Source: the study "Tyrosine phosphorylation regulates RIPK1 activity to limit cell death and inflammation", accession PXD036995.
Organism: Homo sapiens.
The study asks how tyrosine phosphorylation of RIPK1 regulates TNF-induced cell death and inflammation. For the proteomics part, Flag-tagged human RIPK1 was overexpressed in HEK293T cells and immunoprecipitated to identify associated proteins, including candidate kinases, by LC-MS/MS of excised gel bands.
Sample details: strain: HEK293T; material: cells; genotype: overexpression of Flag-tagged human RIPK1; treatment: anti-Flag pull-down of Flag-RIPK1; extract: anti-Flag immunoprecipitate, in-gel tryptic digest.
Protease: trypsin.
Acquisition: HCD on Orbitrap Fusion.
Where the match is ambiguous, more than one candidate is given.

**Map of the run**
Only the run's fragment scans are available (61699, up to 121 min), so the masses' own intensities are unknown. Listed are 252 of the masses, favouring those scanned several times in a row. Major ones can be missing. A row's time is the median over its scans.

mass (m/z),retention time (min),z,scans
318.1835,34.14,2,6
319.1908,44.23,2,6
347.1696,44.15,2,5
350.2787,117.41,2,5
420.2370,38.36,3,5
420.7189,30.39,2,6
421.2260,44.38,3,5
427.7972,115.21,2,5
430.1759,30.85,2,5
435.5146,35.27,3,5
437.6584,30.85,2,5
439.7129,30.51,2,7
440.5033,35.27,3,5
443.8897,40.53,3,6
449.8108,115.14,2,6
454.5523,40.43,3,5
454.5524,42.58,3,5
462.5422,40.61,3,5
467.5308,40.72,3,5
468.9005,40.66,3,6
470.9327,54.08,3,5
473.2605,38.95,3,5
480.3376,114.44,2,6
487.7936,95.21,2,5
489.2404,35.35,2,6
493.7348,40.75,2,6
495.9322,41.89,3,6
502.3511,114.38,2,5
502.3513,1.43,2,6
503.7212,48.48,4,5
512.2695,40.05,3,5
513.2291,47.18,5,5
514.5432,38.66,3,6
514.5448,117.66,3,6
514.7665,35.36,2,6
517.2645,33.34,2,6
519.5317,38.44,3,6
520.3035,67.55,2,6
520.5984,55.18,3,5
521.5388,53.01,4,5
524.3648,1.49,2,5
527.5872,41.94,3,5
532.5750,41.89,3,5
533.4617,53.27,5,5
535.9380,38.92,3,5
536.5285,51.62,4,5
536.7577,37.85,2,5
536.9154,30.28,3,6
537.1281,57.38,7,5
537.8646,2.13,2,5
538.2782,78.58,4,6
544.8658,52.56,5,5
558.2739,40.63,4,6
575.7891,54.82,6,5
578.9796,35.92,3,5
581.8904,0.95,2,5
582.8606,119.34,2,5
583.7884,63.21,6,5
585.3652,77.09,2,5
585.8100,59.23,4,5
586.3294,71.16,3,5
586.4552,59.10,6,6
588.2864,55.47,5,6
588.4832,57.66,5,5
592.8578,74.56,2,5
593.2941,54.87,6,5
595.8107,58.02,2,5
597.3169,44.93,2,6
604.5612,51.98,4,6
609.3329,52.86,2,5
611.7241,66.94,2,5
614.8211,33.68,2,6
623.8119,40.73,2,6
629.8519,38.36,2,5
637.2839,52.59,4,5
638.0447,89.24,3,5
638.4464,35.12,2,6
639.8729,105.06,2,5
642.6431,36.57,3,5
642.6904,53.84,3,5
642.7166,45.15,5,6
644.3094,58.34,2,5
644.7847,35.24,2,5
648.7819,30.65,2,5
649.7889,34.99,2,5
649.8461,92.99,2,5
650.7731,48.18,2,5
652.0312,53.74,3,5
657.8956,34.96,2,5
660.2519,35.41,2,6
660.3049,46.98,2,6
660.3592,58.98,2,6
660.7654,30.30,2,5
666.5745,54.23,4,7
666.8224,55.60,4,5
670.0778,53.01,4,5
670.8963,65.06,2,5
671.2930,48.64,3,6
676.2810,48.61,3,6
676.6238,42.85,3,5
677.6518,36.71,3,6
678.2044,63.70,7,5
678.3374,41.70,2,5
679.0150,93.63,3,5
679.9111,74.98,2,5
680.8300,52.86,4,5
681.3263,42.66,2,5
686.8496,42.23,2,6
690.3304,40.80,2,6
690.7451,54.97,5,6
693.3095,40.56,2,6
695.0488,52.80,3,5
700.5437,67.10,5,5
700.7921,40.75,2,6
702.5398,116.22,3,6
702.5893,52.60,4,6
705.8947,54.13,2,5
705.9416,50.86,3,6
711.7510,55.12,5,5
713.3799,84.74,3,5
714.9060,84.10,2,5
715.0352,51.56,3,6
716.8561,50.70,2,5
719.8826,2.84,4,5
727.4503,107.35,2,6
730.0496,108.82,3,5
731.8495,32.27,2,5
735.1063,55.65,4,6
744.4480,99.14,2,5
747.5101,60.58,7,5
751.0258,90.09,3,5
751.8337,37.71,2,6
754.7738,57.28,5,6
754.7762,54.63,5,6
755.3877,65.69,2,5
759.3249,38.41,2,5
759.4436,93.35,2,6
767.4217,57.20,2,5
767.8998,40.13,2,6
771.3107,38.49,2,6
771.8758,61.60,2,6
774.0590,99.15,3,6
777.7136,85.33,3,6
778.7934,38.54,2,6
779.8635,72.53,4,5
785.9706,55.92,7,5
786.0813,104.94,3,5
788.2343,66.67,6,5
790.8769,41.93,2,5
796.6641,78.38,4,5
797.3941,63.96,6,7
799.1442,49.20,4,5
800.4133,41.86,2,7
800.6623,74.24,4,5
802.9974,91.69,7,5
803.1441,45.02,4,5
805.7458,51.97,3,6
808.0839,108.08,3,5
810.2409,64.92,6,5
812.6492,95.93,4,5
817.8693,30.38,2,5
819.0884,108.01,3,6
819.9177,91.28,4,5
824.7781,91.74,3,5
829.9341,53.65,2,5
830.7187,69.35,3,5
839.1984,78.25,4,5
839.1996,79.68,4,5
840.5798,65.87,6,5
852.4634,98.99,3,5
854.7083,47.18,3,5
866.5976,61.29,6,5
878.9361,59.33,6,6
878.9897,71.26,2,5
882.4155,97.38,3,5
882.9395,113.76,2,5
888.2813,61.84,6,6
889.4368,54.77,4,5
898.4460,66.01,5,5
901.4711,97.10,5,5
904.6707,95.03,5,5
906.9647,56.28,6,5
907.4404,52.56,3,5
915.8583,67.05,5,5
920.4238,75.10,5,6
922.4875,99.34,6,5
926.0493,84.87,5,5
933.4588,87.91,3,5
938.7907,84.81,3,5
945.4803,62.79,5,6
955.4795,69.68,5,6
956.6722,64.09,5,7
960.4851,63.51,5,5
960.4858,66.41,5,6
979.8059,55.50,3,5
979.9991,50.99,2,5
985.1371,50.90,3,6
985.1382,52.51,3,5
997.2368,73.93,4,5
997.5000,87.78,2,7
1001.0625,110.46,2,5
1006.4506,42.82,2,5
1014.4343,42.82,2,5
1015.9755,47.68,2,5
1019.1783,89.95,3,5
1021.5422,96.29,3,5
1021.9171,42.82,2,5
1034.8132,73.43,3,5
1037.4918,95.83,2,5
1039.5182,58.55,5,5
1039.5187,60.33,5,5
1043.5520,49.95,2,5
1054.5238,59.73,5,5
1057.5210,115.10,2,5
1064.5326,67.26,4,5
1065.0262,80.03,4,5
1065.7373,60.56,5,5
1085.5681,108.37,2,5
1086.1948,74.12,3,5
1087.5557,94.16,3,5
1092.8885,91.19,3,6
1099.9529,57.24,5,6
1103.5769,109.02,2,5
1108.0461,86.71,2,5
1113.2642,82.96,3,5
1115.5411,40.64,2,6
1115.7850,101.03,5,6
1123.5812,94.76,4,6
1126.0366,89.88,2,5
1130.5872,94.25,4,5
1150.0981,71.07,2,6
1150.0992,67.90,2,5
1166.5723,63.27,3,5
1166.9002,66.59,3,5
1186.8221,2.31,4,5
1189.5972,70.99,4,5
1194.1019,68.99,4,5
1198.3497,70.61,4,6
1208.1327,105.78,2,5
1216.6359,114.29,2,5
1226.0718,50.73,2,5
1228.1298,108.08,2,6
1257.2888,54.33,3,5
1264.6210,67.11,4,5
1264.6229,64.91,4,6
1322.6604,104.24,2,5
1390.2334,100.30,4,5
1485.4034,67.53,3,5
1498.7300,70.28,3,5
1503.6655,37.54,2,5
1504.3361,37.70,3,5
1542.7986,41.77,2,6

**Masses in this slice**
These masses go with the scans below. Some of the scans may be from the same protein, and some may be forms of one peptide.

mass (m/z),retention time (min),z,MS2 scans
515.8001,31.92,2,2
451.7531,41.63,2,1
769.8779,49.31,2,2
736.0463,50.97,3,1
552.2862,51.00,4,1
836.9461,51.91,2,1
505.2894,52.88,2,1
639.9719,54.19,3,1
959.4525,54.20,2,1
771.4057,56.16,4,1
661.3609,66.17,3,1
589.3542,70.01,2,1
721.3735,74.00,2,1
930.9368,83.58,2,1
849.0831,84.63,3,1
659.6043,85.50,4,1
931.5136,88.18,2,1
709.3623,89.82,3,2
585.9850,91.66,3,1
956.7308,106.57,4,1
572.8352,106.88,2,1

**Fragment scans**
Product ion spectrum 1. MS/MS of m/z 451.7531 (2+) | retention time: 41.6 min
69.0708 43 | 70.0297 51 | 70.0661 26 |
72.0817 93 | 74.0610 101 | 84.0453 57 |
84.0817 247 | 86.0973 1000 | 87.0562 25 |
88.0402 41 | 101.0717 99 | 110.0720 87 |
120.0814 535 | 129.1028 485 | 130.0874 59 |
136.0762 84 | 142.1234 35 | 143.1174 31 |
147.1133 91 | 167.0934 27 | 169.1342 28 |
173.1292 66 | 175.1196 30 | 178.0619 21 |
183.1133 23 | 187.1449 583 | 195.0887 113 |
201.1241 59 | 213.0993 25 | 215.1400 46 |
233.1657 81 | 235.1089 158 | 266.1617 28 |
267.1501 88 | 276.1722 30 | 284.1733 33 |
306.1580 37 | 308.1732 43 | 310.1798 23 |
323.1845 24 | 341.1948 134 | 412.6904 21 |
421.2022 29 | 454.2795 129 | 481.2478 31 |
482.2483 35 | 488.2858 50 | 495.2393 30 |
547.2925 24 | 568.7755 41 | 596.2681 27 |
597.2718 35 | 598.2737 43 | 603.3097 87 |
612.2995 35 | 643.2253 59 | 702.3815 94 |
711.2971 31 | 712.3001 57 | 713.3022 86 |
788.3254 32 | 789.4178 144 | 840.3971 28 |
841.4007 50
ID: ISVDEALR
ID confidence: 0.99
Runners-up: nothing close
Labelled peaks: 175.1196 (y1), 488.2858 (y4), 603.3097 (y5), 702.3815 (y6), 789.4178 (y7), 201.1241 (b2), 183.1133 (b2-H2O), 173.1292 (a2), 72.0817 (imm. V), 84.0453 (imm. E-H2O), 86.0973 (imm. L/I), 88.0402 (imm. D)

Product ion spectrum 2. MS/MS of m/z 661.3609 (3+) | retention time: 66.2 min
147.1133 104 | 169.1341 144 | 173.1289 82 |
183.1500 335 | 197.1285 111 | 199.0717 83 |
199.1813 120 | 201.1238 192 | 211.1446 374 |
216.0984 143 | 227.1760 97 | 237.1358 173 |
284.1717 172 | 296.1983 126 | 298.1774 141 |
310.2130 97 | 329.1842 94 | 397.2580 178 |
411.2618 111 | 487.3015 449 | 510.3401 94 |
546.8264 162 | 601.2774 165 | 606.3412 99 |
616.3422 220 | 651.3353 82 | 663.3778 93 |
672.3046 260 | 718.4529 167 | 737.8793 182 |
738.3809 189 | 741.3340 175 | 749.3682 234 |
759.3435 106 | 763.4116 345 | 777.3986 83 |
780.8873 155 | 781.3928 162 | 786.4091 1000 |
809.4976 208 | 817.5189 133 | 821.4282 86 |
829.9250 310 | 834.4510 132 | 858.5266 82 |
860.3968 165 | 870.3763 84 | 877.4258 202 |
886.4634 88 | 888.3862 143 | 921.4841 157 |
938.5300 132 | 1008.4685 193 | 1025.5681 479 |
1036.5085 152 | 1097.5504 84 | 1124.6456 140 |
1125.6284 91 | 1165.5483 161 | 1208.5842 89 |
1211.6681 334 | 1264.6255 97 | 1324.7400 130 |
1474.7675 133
ID: LPLSPPLVEDSAFEPSRK
ID confidence: 0.99
Runners-up: nothing close
Labelled peaks: 147.1133 (y1), 487.3015 (y4), 616.3422 (y5), 763.4116 (y6), 834.4510 (y7), 921.4841 (y8), 1036.5085 (y9), 1165.5483 (y10), 1264.6255 (y11), 1474.7675 (y13), 737.8793 (y13^2), 786.4091 (y14^2), 829.9250 (y15^2), 886.4634 (y16^2), 211.1446 (b2), 411.2618 (b4), 718.4529 (b7), 817.5189 (b8), 777.3986 (y14-H2O^2), 183.1500 (a2), 173.1289 (LS-CO internal), 201.1238 (LS internal), 298.1774 (PLS internal), 310.2130 (PLV internal), 651.3353 (PPLVED internal), 738.3809 (y13^2+i)

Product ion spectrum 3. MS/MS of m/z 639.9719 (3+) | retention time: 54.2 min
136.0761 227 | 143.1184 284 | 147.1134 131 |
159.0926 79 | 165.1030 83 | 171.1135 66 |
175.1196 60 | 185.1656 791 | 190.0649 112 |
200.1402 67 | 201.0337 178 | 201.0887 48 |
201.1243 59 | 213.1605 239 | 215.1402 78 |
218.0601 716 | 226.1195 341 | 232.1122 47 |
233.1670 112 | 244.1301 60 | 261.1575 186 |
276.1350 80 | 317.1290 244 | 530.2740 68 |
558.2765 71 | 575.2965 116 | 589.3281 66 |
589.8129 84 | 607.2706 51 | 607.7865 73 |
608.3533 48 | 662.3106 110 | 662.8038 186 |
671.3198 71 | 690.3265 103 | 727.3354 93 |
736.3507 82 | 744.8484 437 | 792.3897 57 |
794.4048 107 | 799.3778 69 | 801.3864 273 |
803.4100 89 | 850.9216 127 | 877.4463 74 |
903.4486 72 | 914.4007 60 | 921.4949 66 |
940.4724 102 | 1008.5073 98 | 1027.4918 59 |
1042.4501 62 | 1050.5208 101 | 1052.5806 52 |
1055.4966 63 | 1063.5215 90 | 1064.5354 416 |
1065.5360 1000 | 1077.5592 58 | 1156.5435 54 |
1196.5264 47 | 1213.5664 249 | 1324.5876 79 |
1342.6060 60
ID: GC(+57.02)VIFQGTDHIDQWNK
ID confidence: 0.99
Runners-up: nothing close
Labelled peaks: 147.1134 (y1), 261.1575 (y2), 575.2965 (y4), 690.3265 (y5), 803.4100 (y6), 940.4724 (y7), 1055.4966 (y8), 1156.5435 (y9), 1213.5664 (y10), 671.3198 (y11^2), 744.8484 (y12^2), 801.3864 (y13^2), 850.9216 (y14^2), 218.0601 (b2), 317.1290 (b3), 244.1301 (y2-NH3), 558.2765 (y4-NH3), 1196.5264 (y10-NH3), 1324.5876 (y11-NH3), 662.3106 (y11-H2O^2), 662.8038 (y11-NH3^2), 792.3897 (y13-H2O^2), 727.3354 (b13-H2O^2), 190.0649 (a2), 185.1656 (VI-CO internal), 213.1605 (VI internal), 276.1350 (FQ internal), 159.0926 (imm. W)

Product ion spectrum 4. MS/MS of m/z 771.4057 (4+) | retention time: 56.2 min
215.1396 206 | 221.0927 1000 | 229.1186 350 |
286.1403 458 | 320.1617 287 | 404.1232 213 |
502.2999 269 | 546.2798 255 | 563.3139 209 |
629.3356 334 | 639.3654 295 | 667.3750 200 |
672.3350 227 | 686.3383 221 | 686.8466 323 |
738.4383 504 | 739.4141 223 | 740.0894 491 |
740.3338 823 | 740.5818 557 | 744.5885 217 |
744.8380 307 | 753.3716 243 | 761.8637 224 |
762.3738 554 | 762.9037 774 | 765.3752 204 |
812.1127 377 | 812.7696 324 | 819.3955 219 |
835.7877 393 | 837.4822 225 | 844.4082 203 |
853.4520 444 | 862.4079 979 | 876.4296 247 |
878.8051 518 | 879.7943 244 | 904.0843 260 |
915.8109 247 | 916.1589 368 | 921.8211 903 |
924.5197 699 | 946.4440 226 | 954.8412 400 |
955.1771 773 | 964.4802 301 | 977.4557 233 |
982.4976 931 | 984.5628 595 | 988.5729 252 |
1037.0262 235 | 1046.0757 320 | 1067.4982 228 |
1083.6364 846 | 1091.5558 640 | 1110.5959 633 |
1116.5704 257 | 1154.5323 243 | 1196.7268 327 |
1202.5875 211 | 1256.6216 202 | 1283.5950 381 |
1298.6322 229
ID: GYVEEATLEDKPSQTTHIVFVVHGIGQK
ID confidence: 0.99
Runners-up: nothing close
Labelled peaks: 502.2999 (y5), 639.3654 (y6), 984.5628 (y9), 1083.6364 (y10), 1196.7268 (y11), 924.5197 (y17^2), 988.5729 (y18^2), 1046.0757 (y19^2), 1110.5959 (y20^2), 812.1127 (y22^3), 835.7877 (y23^3), 878.8051 (y24^3), 921.8211 (y25^3), 954.8412 (y26^3), 221.0927 (b2), 320.1617 (b3), 955.1771 (y26^3+i)

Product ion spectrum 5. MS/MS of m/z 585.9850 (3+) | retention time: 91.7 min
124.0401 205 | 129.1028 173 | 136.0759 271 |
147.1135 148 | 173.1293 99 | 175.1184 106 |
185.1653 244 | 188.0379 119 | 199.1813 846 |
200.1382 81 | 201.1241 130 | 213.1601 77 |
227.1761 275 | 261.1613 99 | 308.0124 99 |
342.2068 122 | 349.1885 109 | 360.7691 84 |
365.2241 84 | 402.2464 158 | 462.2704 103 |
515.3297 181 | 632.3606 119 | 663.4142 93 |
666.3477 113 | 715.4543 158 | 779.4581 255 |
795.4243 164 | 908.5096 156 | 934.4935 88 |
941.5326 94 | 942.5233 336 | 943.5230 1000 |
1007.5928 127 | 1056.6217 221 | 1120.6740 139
ID: unidentified

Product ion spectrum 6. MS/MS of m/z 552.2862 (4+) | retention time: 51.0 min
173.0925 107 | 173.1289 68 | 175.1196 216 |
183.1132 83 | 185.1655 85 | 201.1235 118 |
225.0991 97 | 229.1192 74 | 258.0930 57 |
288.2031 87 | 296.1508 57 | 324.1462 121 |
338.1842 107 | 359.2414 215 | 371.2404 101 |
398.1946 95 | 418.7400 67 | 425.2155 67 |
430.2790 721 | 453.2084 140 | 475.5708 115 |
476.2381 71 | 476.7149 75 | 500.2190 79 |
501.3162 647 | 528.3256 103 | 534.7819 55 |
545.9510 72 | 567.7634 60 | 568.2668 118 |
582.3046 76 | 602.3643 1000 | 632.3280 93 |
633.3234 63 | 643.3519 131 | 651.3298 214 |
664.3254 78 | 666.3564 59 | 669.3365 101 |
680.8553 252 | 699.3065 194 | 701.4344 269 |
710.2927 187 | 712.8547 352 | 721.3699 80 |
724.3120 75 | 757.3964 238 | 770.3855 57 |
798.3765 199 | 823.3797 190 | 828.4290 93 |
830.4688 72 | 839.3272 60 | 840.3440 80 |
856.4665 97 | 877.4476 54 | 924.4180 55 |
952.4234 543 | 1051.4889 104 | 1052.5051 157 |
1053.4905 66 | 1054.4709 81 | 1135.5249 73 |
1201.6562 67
ID: HSLPFSLPSQM(+15.99)EPRPDVPR
ID confidence: 0.99
Runners-up: nothing close
Labelled peaks: 175.1196 (y1), 371.2404 (y3), 418.7400 (y7^2), 664.3254 (y11^2), 712.8547 (y12^2), 475.5708 (y12^3), 225.0991 (b2), 338.1842 (b3), 582.3046 (b5), 669.3365 (b6), 632.3280 (y11-CH4SO^2), 680.8553 (y12-CH4SO^2), 877.4476 (y15-H2O^2), 651.3298 (b6-H2O)
Apparently also in the isolation window: HWPFMVVNDAGRPK (3+, m/z 551.95): 324.1462 (b2), 528.3256 (y5), 568.2668 (b4), 643.3519 (y6), 699.3065 (b5), 757.3964 (y7), 798.3765 (b6), 856.4665 (y8)

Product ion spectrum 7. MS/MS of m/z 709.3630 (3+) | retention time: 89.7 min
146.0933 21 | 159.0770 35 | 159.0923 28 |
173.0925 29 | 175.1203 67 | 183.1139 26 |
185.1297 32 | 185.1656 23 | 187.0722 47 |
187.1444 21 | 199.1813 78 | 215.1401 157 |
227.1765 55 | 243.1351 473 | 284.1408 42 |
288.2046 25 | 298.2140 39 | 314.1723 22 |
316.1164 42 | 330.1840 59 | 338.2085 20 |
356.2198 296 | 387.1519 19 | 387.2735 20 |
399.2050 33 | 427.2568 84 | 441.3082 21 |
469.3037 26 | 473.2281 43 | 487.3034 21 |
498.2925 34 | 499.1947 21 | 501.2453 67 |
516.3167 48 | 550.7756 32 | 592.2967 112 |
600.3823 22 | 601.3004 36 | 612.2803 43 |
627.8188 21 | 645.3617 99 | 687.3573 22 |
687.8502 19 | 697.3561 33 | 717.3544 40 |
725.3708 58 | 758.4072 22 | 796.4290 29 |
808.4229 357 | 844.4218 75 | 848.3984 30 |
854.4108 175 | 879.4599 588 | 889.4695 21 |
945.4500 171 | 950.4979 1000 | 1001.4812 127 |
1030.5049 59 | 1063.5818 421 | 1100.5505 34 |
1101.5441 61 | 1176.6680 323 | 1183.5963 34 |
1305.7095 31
ID: VISLEYEAYLPMAENEVR
ID confidence: 0.60
Runners-up: nothing close
Labelled peaks: 175.1203 (y1), 717.3544 (y6), 848.3984 (y7), 945.4500 (y8), 473.2281 (y8^2), 185.1656 (a2)
Apparently also in the isolation window: LELLAAYEEVIR (2+, m/z 709.90): 243.1351 (b2), 288.2046 (y2), 356.2198 (b3), 387.2735 (y3), 469.3037 (b4), 516.3167 (y4), 645.3617 (y5), 808.4229 (y6), 879.4599 (y7), 950.4979 (y8), 1063.5818 (y9), 1176.6680 (y10), 1305.7095 (y11)

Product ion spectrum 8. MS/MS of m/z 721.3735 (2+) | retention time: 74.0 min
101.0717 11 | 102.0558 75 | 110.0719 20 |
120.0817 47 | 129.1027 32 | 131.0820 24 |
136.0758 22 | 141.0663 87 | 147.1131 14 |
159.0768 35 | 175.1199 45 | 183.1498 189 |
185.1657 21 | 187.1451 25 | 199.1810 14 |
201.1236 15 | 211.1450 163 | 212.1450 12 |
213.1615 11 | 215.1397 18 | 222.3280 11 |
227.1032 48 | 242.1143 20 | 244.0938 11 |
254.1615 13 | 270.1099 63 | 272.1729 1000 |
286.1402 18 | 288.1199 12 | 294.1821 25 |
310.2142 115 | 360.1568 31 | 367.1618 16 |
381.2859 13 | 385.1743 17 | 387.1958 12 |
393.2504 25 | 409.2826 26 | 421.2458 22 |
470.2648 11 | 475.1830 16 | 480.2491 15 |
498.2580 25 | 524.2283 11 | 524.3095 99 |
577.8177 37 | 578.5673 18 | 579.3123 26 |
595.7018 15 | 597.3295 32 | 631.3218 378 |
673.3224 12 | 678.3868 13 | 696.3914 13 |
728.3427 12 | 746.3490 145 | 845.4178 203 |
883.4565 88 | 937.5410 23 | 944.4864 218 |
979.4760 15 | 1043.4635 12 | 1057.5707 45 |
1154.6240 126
ID: GTEPIVVDPFDPR
ID confidence: 0.99
Runners-up: nothing close
Labelled peaks: 175.1199 (y1), 272.1729 (y2), 387.1958 (y3), 631.3218 (y5), 746.3490 (y6), 845.4178 (y7), 944.4864 (y8), 1057.5707 (y9), 1154.6240 (y10), 577.8177 (y10^2), 159.0768 (b2), 288.1199 (b3), 385.1743 (b4), 498.2580 (b5), 597.3295 (b6), 696.3914 (b7), 254.1615 (y2-H2O), 728.3427 (y6-H2O), 141.0663 (b2-H2O), 270.1099 (b3-H2O), 367.1618 (b4-H2O), 480.2491 (b5-H2O), 579.3123 (b6-H2O), 678.3868 (b7-H2O), 131.0820 (a2), 470.2648 (a5), 183.1498 (PI-CO internal), 185.1657 (IV-CO internal), 211.1450 (PI internal), 213.1615 (IV internal), 227.1032 (EP internal), 310.2142 (PIV internal), 360.1568 (DPF internal), 409.2826 (PIVV internal), 475.1830 (DPFD internal), 524.3095 (PIVVD internal), 102.0558 (imm. E), 120.0817 (imm. F)

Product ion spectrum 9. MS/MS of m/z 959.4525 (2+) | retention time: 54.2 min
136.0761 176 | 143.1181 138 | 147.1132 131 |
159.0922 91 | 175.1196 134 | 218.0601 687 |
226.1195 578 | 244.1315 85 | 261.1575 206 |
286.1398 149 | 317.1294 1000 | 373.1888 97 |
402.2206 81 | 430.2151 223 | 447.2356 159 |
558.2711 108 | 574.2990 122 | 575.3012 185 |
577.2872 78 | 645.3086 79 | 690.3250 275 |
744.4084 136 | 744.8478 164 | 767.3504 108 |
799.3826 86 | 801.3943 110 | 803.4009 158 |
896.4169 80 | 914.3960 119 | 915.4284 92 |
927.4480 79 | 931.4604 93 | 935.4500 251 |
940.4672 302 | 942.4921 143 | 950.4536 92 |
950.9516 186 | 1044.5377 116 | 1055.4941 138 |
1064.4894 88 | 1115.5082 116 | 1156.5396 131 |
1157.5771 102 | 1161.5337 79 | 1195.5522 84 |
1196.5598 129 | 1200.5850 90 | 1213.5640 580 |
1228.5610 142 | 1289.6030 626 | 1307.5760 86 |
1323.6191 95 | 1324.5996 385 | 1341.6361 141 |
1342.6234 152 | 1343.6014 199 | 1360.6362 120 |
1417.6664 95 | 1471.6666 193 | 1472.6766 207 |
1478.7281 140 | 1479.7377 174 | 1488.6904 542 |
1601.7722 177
The same neutral mass as scan 3, in a different charge state and at about the same time. Shared peaks include that scan's y5, y6, y7, y8, y9, y10, y12^2 and y13^2.
ID: GC(+57.02)VIFQGTDHIDQWNK
ID confidence: 0.99
Runners-up: nothing close
Labelled peaks: 147.1132 (y1), 261.1575 (y2), 447.2356 (y3), 575.3012 (y4), 690.3250 (y5), 803.4009 (y6), 940.4672 (y7), 1055.4941 (y8), 1156.5396 (y9), 1213.5640 (y10), 1341.6361 (y11), 1488.6904 (y12), 744.8478 (y12^2), 1601.7722 (y13), 801.3943 (y13^2), 218.0601 (b2), 317.1294 (b3), 430.2151 (b4), 577.2872 (b5), 1115.5082 (b10), 1343.6014 (b12), 1471.6666 (b13), 244.1315 (y2-NH3), 558.2711 (y4-NH3), 1195.5522 (y10-H2O), 1323.6191 (y11-H2O), 1324.5996 (y11-NH3), 402.2206 (a4), 950.4536 (parent-H2O^2), 950.9516 (parent-NH3^2), 373.1888 (C(+57.02)VI internal), 159.0922 (imm. W), 1472.6766 (b13+i)

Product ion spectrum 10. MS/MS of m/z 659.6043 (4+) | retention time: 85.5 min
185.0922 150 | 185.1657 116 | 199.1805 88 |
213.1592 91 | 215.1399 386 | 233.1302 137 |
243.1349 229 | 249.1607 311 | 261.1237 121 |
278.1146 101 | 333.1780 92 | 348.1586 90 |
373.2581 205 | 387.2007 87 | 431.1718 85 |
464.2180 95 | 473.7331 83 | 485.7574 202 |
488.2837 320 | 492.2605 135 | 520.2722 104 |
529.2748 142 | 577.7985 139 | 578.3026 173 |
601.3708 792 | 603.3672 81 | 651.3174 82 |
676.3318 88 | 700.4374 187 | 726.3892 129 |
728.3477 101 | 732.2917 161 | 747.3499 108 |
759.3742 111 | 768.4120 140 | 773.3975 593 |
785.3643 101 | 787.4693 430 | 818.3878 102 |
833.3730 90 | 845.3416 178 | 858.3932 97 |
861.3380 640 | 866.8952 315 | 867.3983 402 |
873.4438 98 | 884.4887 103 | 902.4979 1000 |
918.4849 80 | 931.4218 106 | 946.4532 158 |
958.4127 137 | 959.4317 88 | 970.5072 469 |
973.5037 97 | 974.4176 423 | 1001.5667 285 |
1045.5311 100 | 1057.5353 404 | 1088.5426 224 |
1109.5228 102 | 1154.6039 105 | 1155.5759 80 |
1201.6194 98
ID: YLPSHAVPDELVLIDSLPFTSHGK
ID confidence: 0.90
Runners-up: nothing close
Labelled peaks: 529.2748 (y5), 676.3318 (y6), 773.3975 (y7), 387.2007 (y7^2), 973.5037 (y9), 1088.5426 (y10), 1201.6194 (y11), 768.4120 (b7), 1109.5228 (b10), 651.3174 (b6-H2O), 249.1607 (a2)

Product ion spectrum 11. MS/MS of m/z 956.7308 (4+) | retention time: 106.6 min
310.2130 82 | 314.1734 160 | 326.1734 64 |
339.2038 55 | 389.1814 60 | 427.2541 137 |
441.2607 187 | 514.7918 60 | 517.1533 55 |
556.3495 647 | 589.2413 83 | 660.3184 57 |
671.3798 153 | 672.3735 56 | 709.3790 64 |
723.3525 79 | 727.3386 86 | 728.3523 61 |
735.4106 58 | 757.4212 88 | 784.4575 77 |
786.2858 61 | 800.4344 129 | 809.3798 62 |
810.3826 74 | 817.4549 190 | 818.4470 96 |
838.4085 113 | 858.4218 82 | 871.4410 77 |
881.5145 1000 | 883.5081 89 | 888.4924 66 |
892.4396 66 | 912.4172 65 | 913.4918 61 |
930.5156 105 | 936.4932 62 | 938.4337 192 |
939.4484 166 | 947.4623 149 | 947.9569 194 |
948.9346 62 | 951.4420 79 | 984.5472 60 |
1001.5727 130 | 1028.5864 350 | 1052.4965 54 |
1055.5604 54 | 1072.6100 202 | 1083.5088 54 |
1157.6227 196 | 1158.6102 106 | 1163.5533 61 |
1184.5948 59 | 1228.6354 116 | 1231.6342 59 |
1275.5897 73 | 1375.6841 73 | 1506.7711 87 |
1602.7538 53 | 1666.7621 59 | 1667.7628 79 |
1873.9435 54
ID: ALELLNYLAALNDDGDLTELGSM(+15.99)M(+15.99)AEFPLDPQLAK
ID confidence: 0.90
Runners-up: nothing close
Labelled peaks: 556.3495 (y5), 671.3798 (y6), 784.4575 (y7), 881.5145 (y8), 441.2607 (y8^2), 1028.5864 (y9), 514.7918 (y9^2), 1157.6227 (y10), 1228.6354 (y11), 1375.6841 (y12), 1666.7621 (y15), 314.1734 (b3), 427.2541 (b4), 817.4549 (b7), 930.5156 (b8), 1001.5727 (b9), 1072.6100 (b10), 800.4344 (b7-NH3), 913.4918 (b8-NH3), 984.5472 (b9-NH3), 1055.5604 (b10-NH3), 326.1734 (PLD internal), 339.2038 (PQL internal), 1667.7628 (y15+i)

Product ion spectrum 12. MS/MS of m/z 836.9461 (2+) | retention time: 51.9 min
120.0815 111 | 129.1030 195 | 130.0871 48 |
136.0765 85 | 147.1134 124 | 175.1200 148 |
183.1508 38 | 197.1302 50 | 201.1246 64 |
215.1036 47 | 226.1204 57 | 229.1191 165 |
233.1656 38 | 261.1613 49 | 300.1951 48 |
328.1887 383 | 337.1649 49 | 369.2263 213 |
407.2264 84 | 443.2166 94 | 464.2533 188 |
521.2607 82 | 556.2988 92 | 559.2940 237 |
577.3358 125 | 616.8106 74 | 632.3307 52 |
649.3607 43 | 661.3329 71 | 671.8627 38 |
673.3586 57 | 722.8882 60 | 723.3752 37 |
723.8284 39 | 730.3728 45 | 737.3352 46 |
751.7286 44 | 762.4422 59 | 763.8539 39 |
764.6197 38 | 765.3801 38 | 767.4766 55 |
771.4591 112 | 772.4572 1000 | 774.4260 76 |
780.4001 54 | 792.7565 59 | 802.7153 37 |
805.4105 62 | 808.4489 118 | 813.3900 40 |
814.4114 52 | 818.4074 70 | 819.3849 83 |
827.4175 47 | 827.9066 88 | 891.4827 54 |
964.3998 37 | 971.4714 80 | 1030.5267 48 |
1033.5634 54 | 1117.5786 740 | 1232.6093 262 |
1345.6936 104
ID: IDVLDPEELKSESAK
ID confidence: 0.90
Runners-up: nothing close
Labelled peaks: 147.1134 (y1), 521.2607 (y5), 649.3607 (y6), 762.4422 (y7), 891.4827 (y8), 1117.5786 (y10), 559.2940 (y10^2), 1232.6093 (y11), 616.8106 (y11^2), 1345.6936 (y12), 673.3586 (y12^2), 722.8882 (y13^2), 780.4001 (y14^2), 229.1191 (b2), 328.1887 (b3), 556.2988 (b5), 129.1030 (y1-H2O), 130.0871 (y1-NH3), 632.3307 (y6-NH3), 201.1246 (a2), 300.1951 (a3), 215.1036 (DV internal), 443.2166 (DVLD internal)

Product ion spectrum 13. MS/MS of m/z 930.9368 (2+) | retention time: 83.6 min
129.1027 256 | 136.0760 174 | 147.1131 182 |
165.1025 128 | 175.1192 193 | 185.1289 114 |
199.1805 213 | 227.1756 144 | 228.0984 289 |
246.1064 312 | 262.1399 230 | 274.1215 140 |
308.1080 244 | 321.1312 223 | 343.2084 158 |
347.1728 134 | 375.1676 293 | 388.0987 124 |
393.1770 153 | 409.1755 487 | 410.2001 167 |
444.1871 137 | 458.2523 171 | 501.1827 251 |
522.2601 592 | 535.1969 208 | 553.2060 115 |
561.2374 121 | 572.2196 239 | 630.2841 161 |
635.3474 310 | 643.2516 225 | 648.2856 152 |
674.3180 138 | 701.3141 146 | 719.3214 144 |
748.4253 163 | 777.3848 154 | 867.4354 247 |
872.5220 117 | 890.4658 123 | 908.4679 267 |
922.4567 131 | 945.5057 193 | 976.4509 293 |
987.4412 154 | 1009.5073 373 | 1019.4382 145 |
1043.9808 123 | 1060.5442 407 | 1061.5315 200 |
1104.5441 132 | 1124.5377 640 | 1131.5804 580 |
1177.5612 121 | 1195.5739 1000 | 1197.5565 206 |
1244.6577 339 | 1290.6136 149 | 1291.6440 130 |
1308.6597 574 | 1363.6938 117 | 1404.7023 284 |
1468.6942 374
ID: SGTFC(+57.02)LADTC(+57.02)LLLM(+15.99)DK
ID confidence: 0.99
Runners-up: nothing close
Labelled peaks: 147.1131 (y1), 262.1399 (y2), 409.1755 (y3), 522.2601 (y4), 635.3474 (y5), 748.4253 (y6), 908.4679 (y7), 1009.5073 (y8), 1124.5377 (y9), 1195.5739 (y10), 1308.6597 (y11), 1468.6942 (y12), 246.1064 (b3), 393.1770 (b4), 553.2060 (b5), 129.1027 (y1-H2O), 945.5057 (y8-CH4SO), 1131.5804 (y10-CH4SO), 1177.5612 (y10-H2O), 1244.6577 (y11-CH4SO), 1291.6440 (y11-NH3), 228.0984 (b3-H2O), 375.1676 (b4-H2O), 535.1969 (b5-H2O), 648.2856 (b6-H2O), 719.3214 (b7-H2O), 185.1289 (LA internal), 199.1805 (LL-CO internal), 227.1756 (LL internal), 274.1215 (C(+57.02)L internal), 308.1080 (FC(+57.02) internal)

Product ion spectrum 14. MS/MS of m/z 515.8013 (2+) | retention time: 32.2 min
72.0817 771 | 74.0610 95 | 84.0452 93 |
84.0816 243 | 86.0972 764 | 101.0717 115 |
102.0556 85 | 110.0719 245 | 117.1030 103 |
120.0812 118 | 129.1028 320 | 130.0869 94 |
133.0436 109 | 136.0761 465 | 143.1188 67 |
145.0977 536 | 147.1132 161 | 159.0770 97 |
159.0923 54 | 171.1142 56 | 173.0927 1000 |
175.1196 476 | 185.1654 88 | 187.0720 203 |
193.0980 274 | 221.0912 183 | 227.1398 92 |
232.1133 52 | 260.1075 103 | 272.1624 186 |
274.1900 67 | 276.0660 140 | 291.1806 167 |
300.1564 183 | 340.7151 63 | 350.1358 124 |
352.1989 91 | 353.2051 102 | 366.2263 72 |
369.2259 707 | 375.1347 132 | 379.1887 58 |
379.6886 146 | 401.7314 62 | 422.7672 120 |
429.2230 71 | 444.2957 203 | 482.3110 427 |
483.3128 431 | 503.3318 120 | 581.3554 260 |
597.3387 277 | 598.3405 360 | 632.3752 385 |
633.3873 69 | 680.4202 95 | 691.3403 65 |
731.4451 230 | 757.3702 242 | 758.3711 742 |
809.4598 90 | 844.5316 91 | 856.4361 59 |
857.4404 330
ID: GELVESLKR
ID confidence: 0.99
Runners-up: nothing close
Labelled peaks: 175.1196 (y1), 503.3318 (y4), 632.3752 (y5), 731.4451 (y6), 366.2263 (y6^2), 844.5316 (y7), 422.7672 (y7^2), 187.0720 (b2), 300.1564 (b3), 159.0770 (a2), 272.1624 (a3), 72.0817 (imm. V), 84.0452 (imm. E-H2O), 84.0816 (imm. K-NH3), 86.0972 (imm. L/I), 102.0556 (imm. E)
Apparently also in the isolation window: TAVC(+57.02)DIPPR (2+, m/z 514.77): 173.0927 (b2), 369.2259 (y3), 482.3110 (y4), 597.3387 (y5), 757.3702 (y6), 856.4361 (y7)

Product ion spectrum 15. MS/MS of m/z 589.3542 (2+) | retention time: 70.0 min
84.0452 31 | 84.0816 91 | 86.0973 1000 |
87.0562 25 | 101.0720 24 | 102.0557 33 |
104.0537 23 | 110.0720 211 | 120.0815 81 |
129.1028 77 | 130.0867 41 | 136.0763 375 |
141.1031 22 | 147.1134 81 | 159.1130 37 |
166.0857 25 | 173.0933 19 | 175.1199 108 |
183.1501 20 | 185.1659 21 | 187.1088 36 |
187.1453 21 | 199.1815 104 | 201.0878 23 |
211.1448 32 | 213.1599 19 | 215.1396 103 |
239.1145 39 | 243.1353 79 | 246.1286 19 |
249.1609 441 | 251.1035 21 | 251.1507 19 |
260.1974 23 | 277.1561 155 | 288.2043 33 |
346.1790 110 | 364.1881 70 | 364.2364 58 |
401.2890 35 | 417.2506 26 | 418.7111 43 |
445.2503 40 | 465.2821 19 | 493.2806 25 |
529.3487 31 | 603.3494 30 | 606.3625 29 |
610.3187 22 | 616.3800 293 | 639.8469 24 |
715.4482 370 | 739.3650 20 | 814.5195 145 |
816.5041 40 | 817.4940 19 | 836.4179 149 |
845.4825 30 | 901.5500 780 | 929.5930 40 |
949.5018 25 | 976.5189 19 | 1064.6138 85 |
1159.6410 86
ID: LYSVVSQLIR
ID confidence: 0.99
Runners-up: nothing close
Labelled peaks: 175.1199 (y1), 288.2043 (y2), 401.2890 (y3), 529.3487 (y4), 616.3800 (y5), 715.4482 (y6), 814.5195 (y7), 901.5500 (y8), 1064.6138 (y9), 277.1561 (b2), 364.1881 (b3), 346.1790 (b3-H2O), 445.2503 (b4-H2O), 249.1609 (a2), 159.1130 (SV-CO internal), 187.1088 (SV internal), 251.1035 (YS internal), 84.0452 (imm. Q-NH3), 86.0973 (imm. L/I), 101.0720 (imm. Q), 136.0763 (imm. Y)

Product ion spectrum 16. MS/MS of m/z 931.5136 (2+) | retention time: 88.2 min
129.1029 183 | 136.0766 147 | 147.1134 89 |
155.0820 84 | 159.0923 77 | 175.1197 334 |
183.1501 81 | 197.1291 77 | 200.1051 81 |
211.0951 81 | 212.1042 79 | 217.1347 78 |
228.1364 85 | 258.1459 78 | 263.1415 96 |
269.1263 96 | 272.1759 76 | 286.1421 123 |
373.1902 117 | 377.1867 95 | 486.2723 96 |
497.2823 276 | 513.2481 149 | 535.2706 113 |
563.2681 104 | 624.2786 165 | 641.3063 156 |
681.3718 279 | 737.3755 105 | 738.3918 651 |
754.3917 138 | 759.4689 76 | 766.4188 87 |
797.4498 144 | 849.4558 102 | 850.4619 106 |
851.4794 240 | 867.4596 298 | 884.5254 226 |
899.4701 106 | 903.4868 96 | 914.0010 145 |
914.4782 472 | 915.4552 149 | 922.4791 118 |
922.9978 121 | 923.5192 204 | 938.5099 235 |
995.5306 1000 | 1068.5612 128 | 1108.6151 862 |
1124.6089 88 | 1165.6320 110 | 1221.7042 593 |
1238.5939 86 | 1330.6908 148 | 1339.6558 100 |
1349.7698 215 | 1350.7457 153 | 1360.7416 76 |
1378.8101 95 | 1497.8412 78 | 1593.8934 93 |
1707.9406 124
ID: GPGGPFQLLGSLGPSPGPAR
ID confidence: 0.90
Runners-up: nothing close
Labelled peaks: 175.1197 (y1), 497.2823 (y5), 681.3718 (y7), 738.3918 (y8), 851.4794 (y9), 938.5099 (y10), 995.5306 (y11), 1108.6151 (y12), 1221.7042 (y13), 1349.7698 (y14), 1593.8934 (y16), 797.4498 (y16^2), 1707.9406 (y18), 155.0820 (b2), 212.1042 (b3), 269.1263 (b4), 513.2481 (b6), 641.3063 (b7), 754.3917 (b8), 1124.6089 (b12), 624.2786 (b7-NH3), 922.9978 (parent-NH3^2), 258.1459 (LGS internal), 373.1902 (PFQ internal), 486.2723 (PFQL internal)

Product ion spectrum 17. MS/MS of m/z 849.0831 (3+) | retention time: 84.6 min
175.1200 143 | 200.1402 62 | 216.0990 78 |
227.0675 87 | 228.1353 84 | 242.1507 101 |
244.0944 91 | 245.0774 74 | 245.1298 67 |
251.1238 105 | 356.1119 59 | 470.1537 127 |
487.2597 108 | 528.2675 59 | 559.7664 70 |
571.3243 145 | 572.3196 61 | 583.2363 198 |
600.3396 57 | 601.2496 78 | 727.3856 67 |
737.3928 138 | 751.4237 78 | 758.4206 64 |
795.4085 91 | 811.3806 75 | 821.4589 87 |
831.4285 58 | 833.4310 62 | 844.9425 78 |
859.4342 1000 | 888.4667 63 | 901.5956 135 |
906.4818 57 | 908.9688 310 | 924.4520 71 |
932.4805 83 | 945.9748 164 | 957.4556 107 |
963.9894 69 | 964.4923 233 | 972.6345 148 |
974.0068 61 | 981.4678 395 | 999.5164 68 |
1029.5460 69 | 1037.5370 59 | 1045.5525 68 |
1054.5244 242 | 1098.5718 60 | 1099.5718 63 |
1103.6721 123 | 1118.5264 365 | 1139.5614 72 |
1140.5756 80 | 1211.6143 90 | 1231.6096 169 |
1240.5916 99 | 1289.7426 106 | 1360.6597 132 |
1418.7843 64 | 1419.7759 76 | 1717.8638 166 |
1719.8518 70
ID: EDENLQVPFLELHGESTEFVGR
ID confidence: 0.99
Runners-up: nothing close
Labelled peaks: 175.1200 (y1), 795.4085 (y7), 924.4520 (y8), 981.4678 (y9), 1118.5264 (y10), 559.7664 (y10^2), 1231.6096 (y11), 1360.6597 (y12), 1717.8638 (y15), 859.4342 (y15^2), 908.9688 (y16^2), 1029.5460 (y18^2), 245.0774 (b2), 601.2496 (b5), 963.9894 (y17-H2O^2), 964.4923 (y17-NH3^2), 227.0675 (b2-H2O), 356.1119 (b3-H2O), 470.1537 (b4-H2O), 583.2363 (b5-H2O), 200.1402 (NL-CO internal), 216.0990 (EN-CO internal), 228.1353 (NL internal), 242.1507 (LQ internal), 244.0944 (EN internal), 245.1298 (PF internal), 487.2597 (PFLE internal), 600.3396 (PFLEL internal)

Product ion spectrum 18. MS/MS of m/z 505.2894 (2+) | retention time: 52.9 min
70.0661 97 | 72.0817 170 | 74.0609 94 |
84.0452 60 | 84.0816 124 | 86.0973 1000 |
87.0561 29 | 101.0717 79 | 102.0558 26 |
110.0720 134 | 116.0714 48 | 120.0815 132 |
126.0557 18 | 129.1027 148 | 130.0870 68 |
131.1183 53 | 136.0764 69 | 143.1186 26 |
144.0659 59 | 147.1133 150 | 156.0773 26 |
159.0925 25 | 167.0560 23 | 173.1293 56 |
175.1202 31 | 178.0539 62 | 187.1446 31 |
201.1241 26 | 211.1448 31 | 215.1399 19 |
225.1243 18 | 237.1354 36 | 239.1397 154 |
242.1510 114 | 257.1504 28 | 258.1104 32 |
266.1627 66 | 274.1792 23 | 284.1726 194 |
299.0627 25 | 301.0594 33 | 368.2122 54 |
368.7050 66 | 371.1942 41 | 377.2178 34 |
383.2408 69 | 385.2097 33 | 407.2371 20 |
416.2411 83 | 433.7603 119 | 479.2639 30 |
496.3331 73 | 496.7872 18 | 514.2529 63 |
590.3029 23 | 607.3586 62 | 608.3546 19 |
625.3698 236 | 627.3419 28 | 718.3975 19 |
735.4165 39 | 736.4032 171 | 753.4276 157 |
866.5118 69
ID: (+42.01)-TLQELVHK
ID confidence: 0.99
Runners-up: nothing close
Labelled peaks: 147.1133 (y1), 284.1726 (y2), 383.2408 (y3), 625.3698 (y5), 753.4276 (y6), 377.2178 (y6^2), 866.5118 (y7), 433.7603 (y7^2), 144.0659 (b1), 257.1504 (b2), 385.2097 (b3), 514.2529 (b4), 627.3419 (b5), 129.1027 (y1-H2O), 130.0870 (y1-NH3), 266.1627 (y2-H2O), 607.3586 (y5-H2O), 735.4165 (y6-H2O), 736.4032 (y6-NH3), 368.2122 (y6-H2O^2), 368.7050 (y6-NH3^2), 239.1397 (b2-H2O), 116.0714 (a1), 237.1354 (VH internal), 242.1510 (LQ internal), 258.1104 (QE internal), 371.1942 (LQE internal), 479.2639 (ELVH internal), 72.0817 (imm. V), 74.0609 (imm. T), 84.0452 (imm. E-H2O), 84.0816 (imm. K-NH3), 86.0973 (imm. L/I), 101.0717 (imm. Q), 102.0558 (imm. E), 110.0720 (imm. H)

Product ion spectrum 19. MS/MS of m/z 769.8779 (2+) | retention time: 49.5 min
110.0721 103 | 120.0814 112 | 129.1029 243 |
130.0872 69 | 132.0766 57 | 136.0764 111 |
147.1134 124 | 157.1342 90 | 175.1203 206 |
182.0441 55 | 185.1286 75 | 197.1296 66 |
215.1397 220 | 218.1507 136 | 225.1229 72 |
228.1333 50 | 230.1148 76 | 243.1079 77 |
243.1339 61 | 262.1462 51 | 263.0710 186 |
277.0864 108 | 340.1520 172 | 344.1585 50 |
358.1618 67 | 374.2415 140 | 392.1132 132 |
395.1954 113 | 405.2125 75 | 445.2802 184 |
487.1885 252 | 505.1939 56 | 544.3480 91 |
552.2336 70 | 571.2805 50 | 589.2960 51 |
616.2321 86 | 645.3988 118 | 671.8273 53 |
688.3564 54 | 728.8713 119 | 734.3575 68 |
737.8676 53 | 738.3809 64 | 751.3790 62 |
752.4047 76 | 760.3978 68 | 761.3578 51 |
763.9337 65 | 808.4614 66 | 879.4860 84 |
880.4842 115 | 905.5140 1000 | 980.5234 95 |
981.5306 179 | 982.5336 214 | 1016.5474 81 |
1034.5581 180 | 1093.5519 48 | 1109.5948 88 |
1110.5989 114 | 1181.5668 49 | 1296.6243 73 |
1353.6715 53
ID: ELDM(+15.99)EPYTVAGVAK
ID confidence: 0.99
Runners-up: nothing close
Labelled peaks: 147.1134 (y1), 218.1507 (y2), 374.2415 (y4), 445.2802 (y5), 544.3480 (y6), 645.3988 (y7), 808.4614 (y8), 905.5140 (y9), 1034.5581 (y10), 1296.6243 (y12), 243.1339 (b2), 358.1618 (b3), 505.1939 (b4), 129.1029 (y1-H2O), 130.0872 (y1-NH3), 1016.5474 (y10-H2O), 225.1229 (b2-H2O), 340.1520 (b3-H2O), 487.1885 (b4-H2O), 616.2321 (b5-H2O), 215.1397 (a2), 761.3578 (parent-NH3^2), 228.1333 (VAG internal), 263.0710 (DM(+15.99) internal), 277.0864 (M(+15.99)E internal), 392.1132 (DM(+15.99)E internal), 136.0764 (imm. Y)

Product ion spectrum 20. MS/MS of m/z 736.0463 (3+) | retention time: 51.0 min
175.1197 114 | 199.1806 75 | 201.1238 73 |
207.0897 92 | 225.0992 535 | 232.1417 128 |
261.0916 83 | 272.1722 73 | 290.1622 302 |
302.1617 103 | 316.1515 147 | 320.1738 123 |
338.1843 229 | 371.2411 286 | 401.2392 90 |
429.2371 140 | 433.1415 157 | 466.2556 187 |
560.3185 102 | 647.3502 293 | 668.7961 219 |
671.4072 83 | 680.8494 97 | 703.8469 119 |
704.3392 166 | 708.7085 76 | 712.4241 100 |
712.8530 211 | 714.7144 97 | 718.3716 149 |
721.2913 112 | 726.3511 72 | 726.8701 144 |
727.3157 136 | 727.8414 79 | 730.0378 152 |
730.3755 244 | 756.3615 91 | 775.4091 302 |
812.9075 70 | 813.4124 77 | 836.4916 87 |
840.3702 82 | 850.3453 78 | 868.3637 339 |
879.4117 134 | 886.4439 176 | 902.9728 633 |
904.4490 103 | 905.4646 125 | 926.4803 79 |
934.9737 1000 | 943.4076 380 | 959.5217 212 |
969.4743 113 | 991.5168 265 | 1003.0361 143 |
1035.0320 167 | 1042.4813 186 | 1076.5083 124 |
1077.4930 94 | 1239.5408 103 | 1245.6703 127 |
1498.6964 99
The same neutral mass as scan 6, at another charge and at about the same time. Recurring here: that scan's b2, b3, y1, y3 and y12^2.
ID: HSLPFSLPSQM(+15.99)EPRPDVPR
ID confidence: 0.99
Runners-up: nothing close
Labelled peaks: 175.1197 (y1), 272.1722 (y2), 371.2411 (y3), 712.8530 (y12^2), 812.9075 (y14^2), 886.4439 (y15^2), 934.9737 (y16^2), 991.5168 (y17^2), 1035.0320 (y18^2), 225.0992 (b2), 338.1843 (b3), 703.8469 (y12-H2O^2), 704.3392 (y12-NH3^2), 902.9728 (y16-CH4SO^2), 959.5217 (y17-CH4SO^2), 1003.0361 (y18-CH4SO^2), 207.0897 (b2-H2O), 320.1738 (b3-H2O), 714.7144 (parent-CH4SO^3), 730.0378 (parent-H2O^3), 730.3755 (parent-NH3^3), 813.4124 (y14^2+i)

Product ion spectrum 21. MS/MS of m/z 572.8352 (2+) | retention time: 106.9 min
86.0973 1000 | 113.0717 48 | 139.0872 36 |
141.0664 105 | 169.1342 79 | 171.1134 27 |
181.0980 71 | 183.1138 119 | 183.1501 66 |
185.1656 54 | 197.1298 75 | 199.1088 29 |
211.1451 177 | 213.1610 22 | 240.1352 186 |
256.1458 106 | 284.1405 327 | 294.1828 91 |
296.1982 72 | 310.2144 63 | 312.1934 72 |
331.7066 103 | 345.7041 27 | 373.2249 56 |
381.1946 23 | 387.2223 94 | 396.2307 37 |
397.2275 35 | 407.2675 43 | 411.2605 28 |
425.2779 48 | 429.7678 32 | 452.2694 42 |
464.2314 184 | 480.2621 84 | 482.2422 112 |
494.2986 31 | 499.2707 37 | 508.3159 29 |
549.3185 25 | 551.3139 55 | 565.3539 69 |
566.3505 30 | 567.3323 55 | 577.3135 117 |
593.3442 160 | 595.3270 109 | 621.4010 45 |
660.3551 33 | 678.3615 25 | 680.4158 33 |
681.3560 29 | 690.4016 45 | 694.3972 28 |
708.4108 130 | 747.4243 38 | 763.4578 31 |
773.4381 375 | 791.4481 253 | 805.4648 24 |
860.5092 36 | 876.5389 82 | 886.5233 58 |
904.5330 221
ID: no confident match

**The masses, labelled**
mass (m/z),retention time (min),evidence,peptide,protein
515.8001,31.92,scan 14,GELVESLKR,AUP1
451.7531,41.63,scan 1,ISVDEALR,MAPK9
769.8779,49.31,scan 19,ELDM(+15.99)EPYTVAGVAK,USP9X
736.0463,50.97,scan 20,HSLPFSLPSQM(+15.99)EPRPDVPR,CBL
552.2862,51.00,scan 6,HSLPFSLPSQM(+15.99)EPRPDVPR,CBL
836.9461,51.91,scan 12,IDVLDPEELKSESAK,PBDC1
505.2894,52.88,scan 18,(+42.01)-TLQELVHK,AASDH
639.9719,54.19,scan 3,GC(+57.02)VIFQGTDHIDQWNK,MAPK9
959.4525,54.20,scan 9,GC(+57.02)VIFQGTDHIDQWNK,MAPK9
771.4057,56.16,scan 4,GYVEEATLEDKPSQTTHIVFVVHGIGQK,DDHD1
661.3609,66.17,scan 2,LPLSPPLVEDSAFEPSRK,MOCS2
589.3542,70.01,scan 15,LYSVVSQLIR,USP9X (or a close relative)
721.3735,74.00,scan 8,GTEPIVVDPFDPR,CBL
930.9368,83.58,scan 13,SGTFC(+57.02)LADTC(+57.02)LLLM(+15.99)DK,PTPN1
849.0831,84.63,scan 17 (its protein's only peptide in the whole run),EDENLQVPFLELHGESTEFVGR,MTMR3 (rests on one peptide)
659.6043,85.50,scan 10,YLPSHAVPDELVLIDSLPFTSHGK,AASDH
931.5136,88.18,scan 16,GPGGPFQLLGSLGPSPGPAR,TSEN54
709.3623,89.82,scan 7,VISLEYEAYLPMAENEVR (uncertain),"MOCS2, if the peptide is right"
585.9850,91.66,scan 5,not assigned,-
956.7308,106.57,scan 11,ALELLNYLAALNDDGDLTELGSM(+15.99)M(+15.99)AEFPLDPQLAK,DHX15
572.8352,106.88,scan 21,not assigned,-

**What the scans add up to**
- Scans 1, 3 and 9: 2 peptides of Mitogen-activated protein kinase 9 (MAPK9, P45984). These scans cover residues 221-236 and 310-317 of its 424 residues.
- Scans 6, 8 and 20: 2 peptides of E3 ubiquitin-protein ligase CBL (CBL, P22681). These scans cover residues 425-437 and 618-636 of its 906 residues.
- Scans 10 and 18: 2 peptides of Beta-alanine-activating enzyme (AASDH, Q4L235). These scans cover residues 2-9 and 504-527 of its 1098 residues.
- Scans 15 and 19: 2 peptides of Ubiquitin carboxyl-terminal hydrolase 9X (USP9X, Q93008). These scans cover residues 1821-1834 and 2228-2237 of its 2554 residues. 1 of the peptides could also come from a close relative.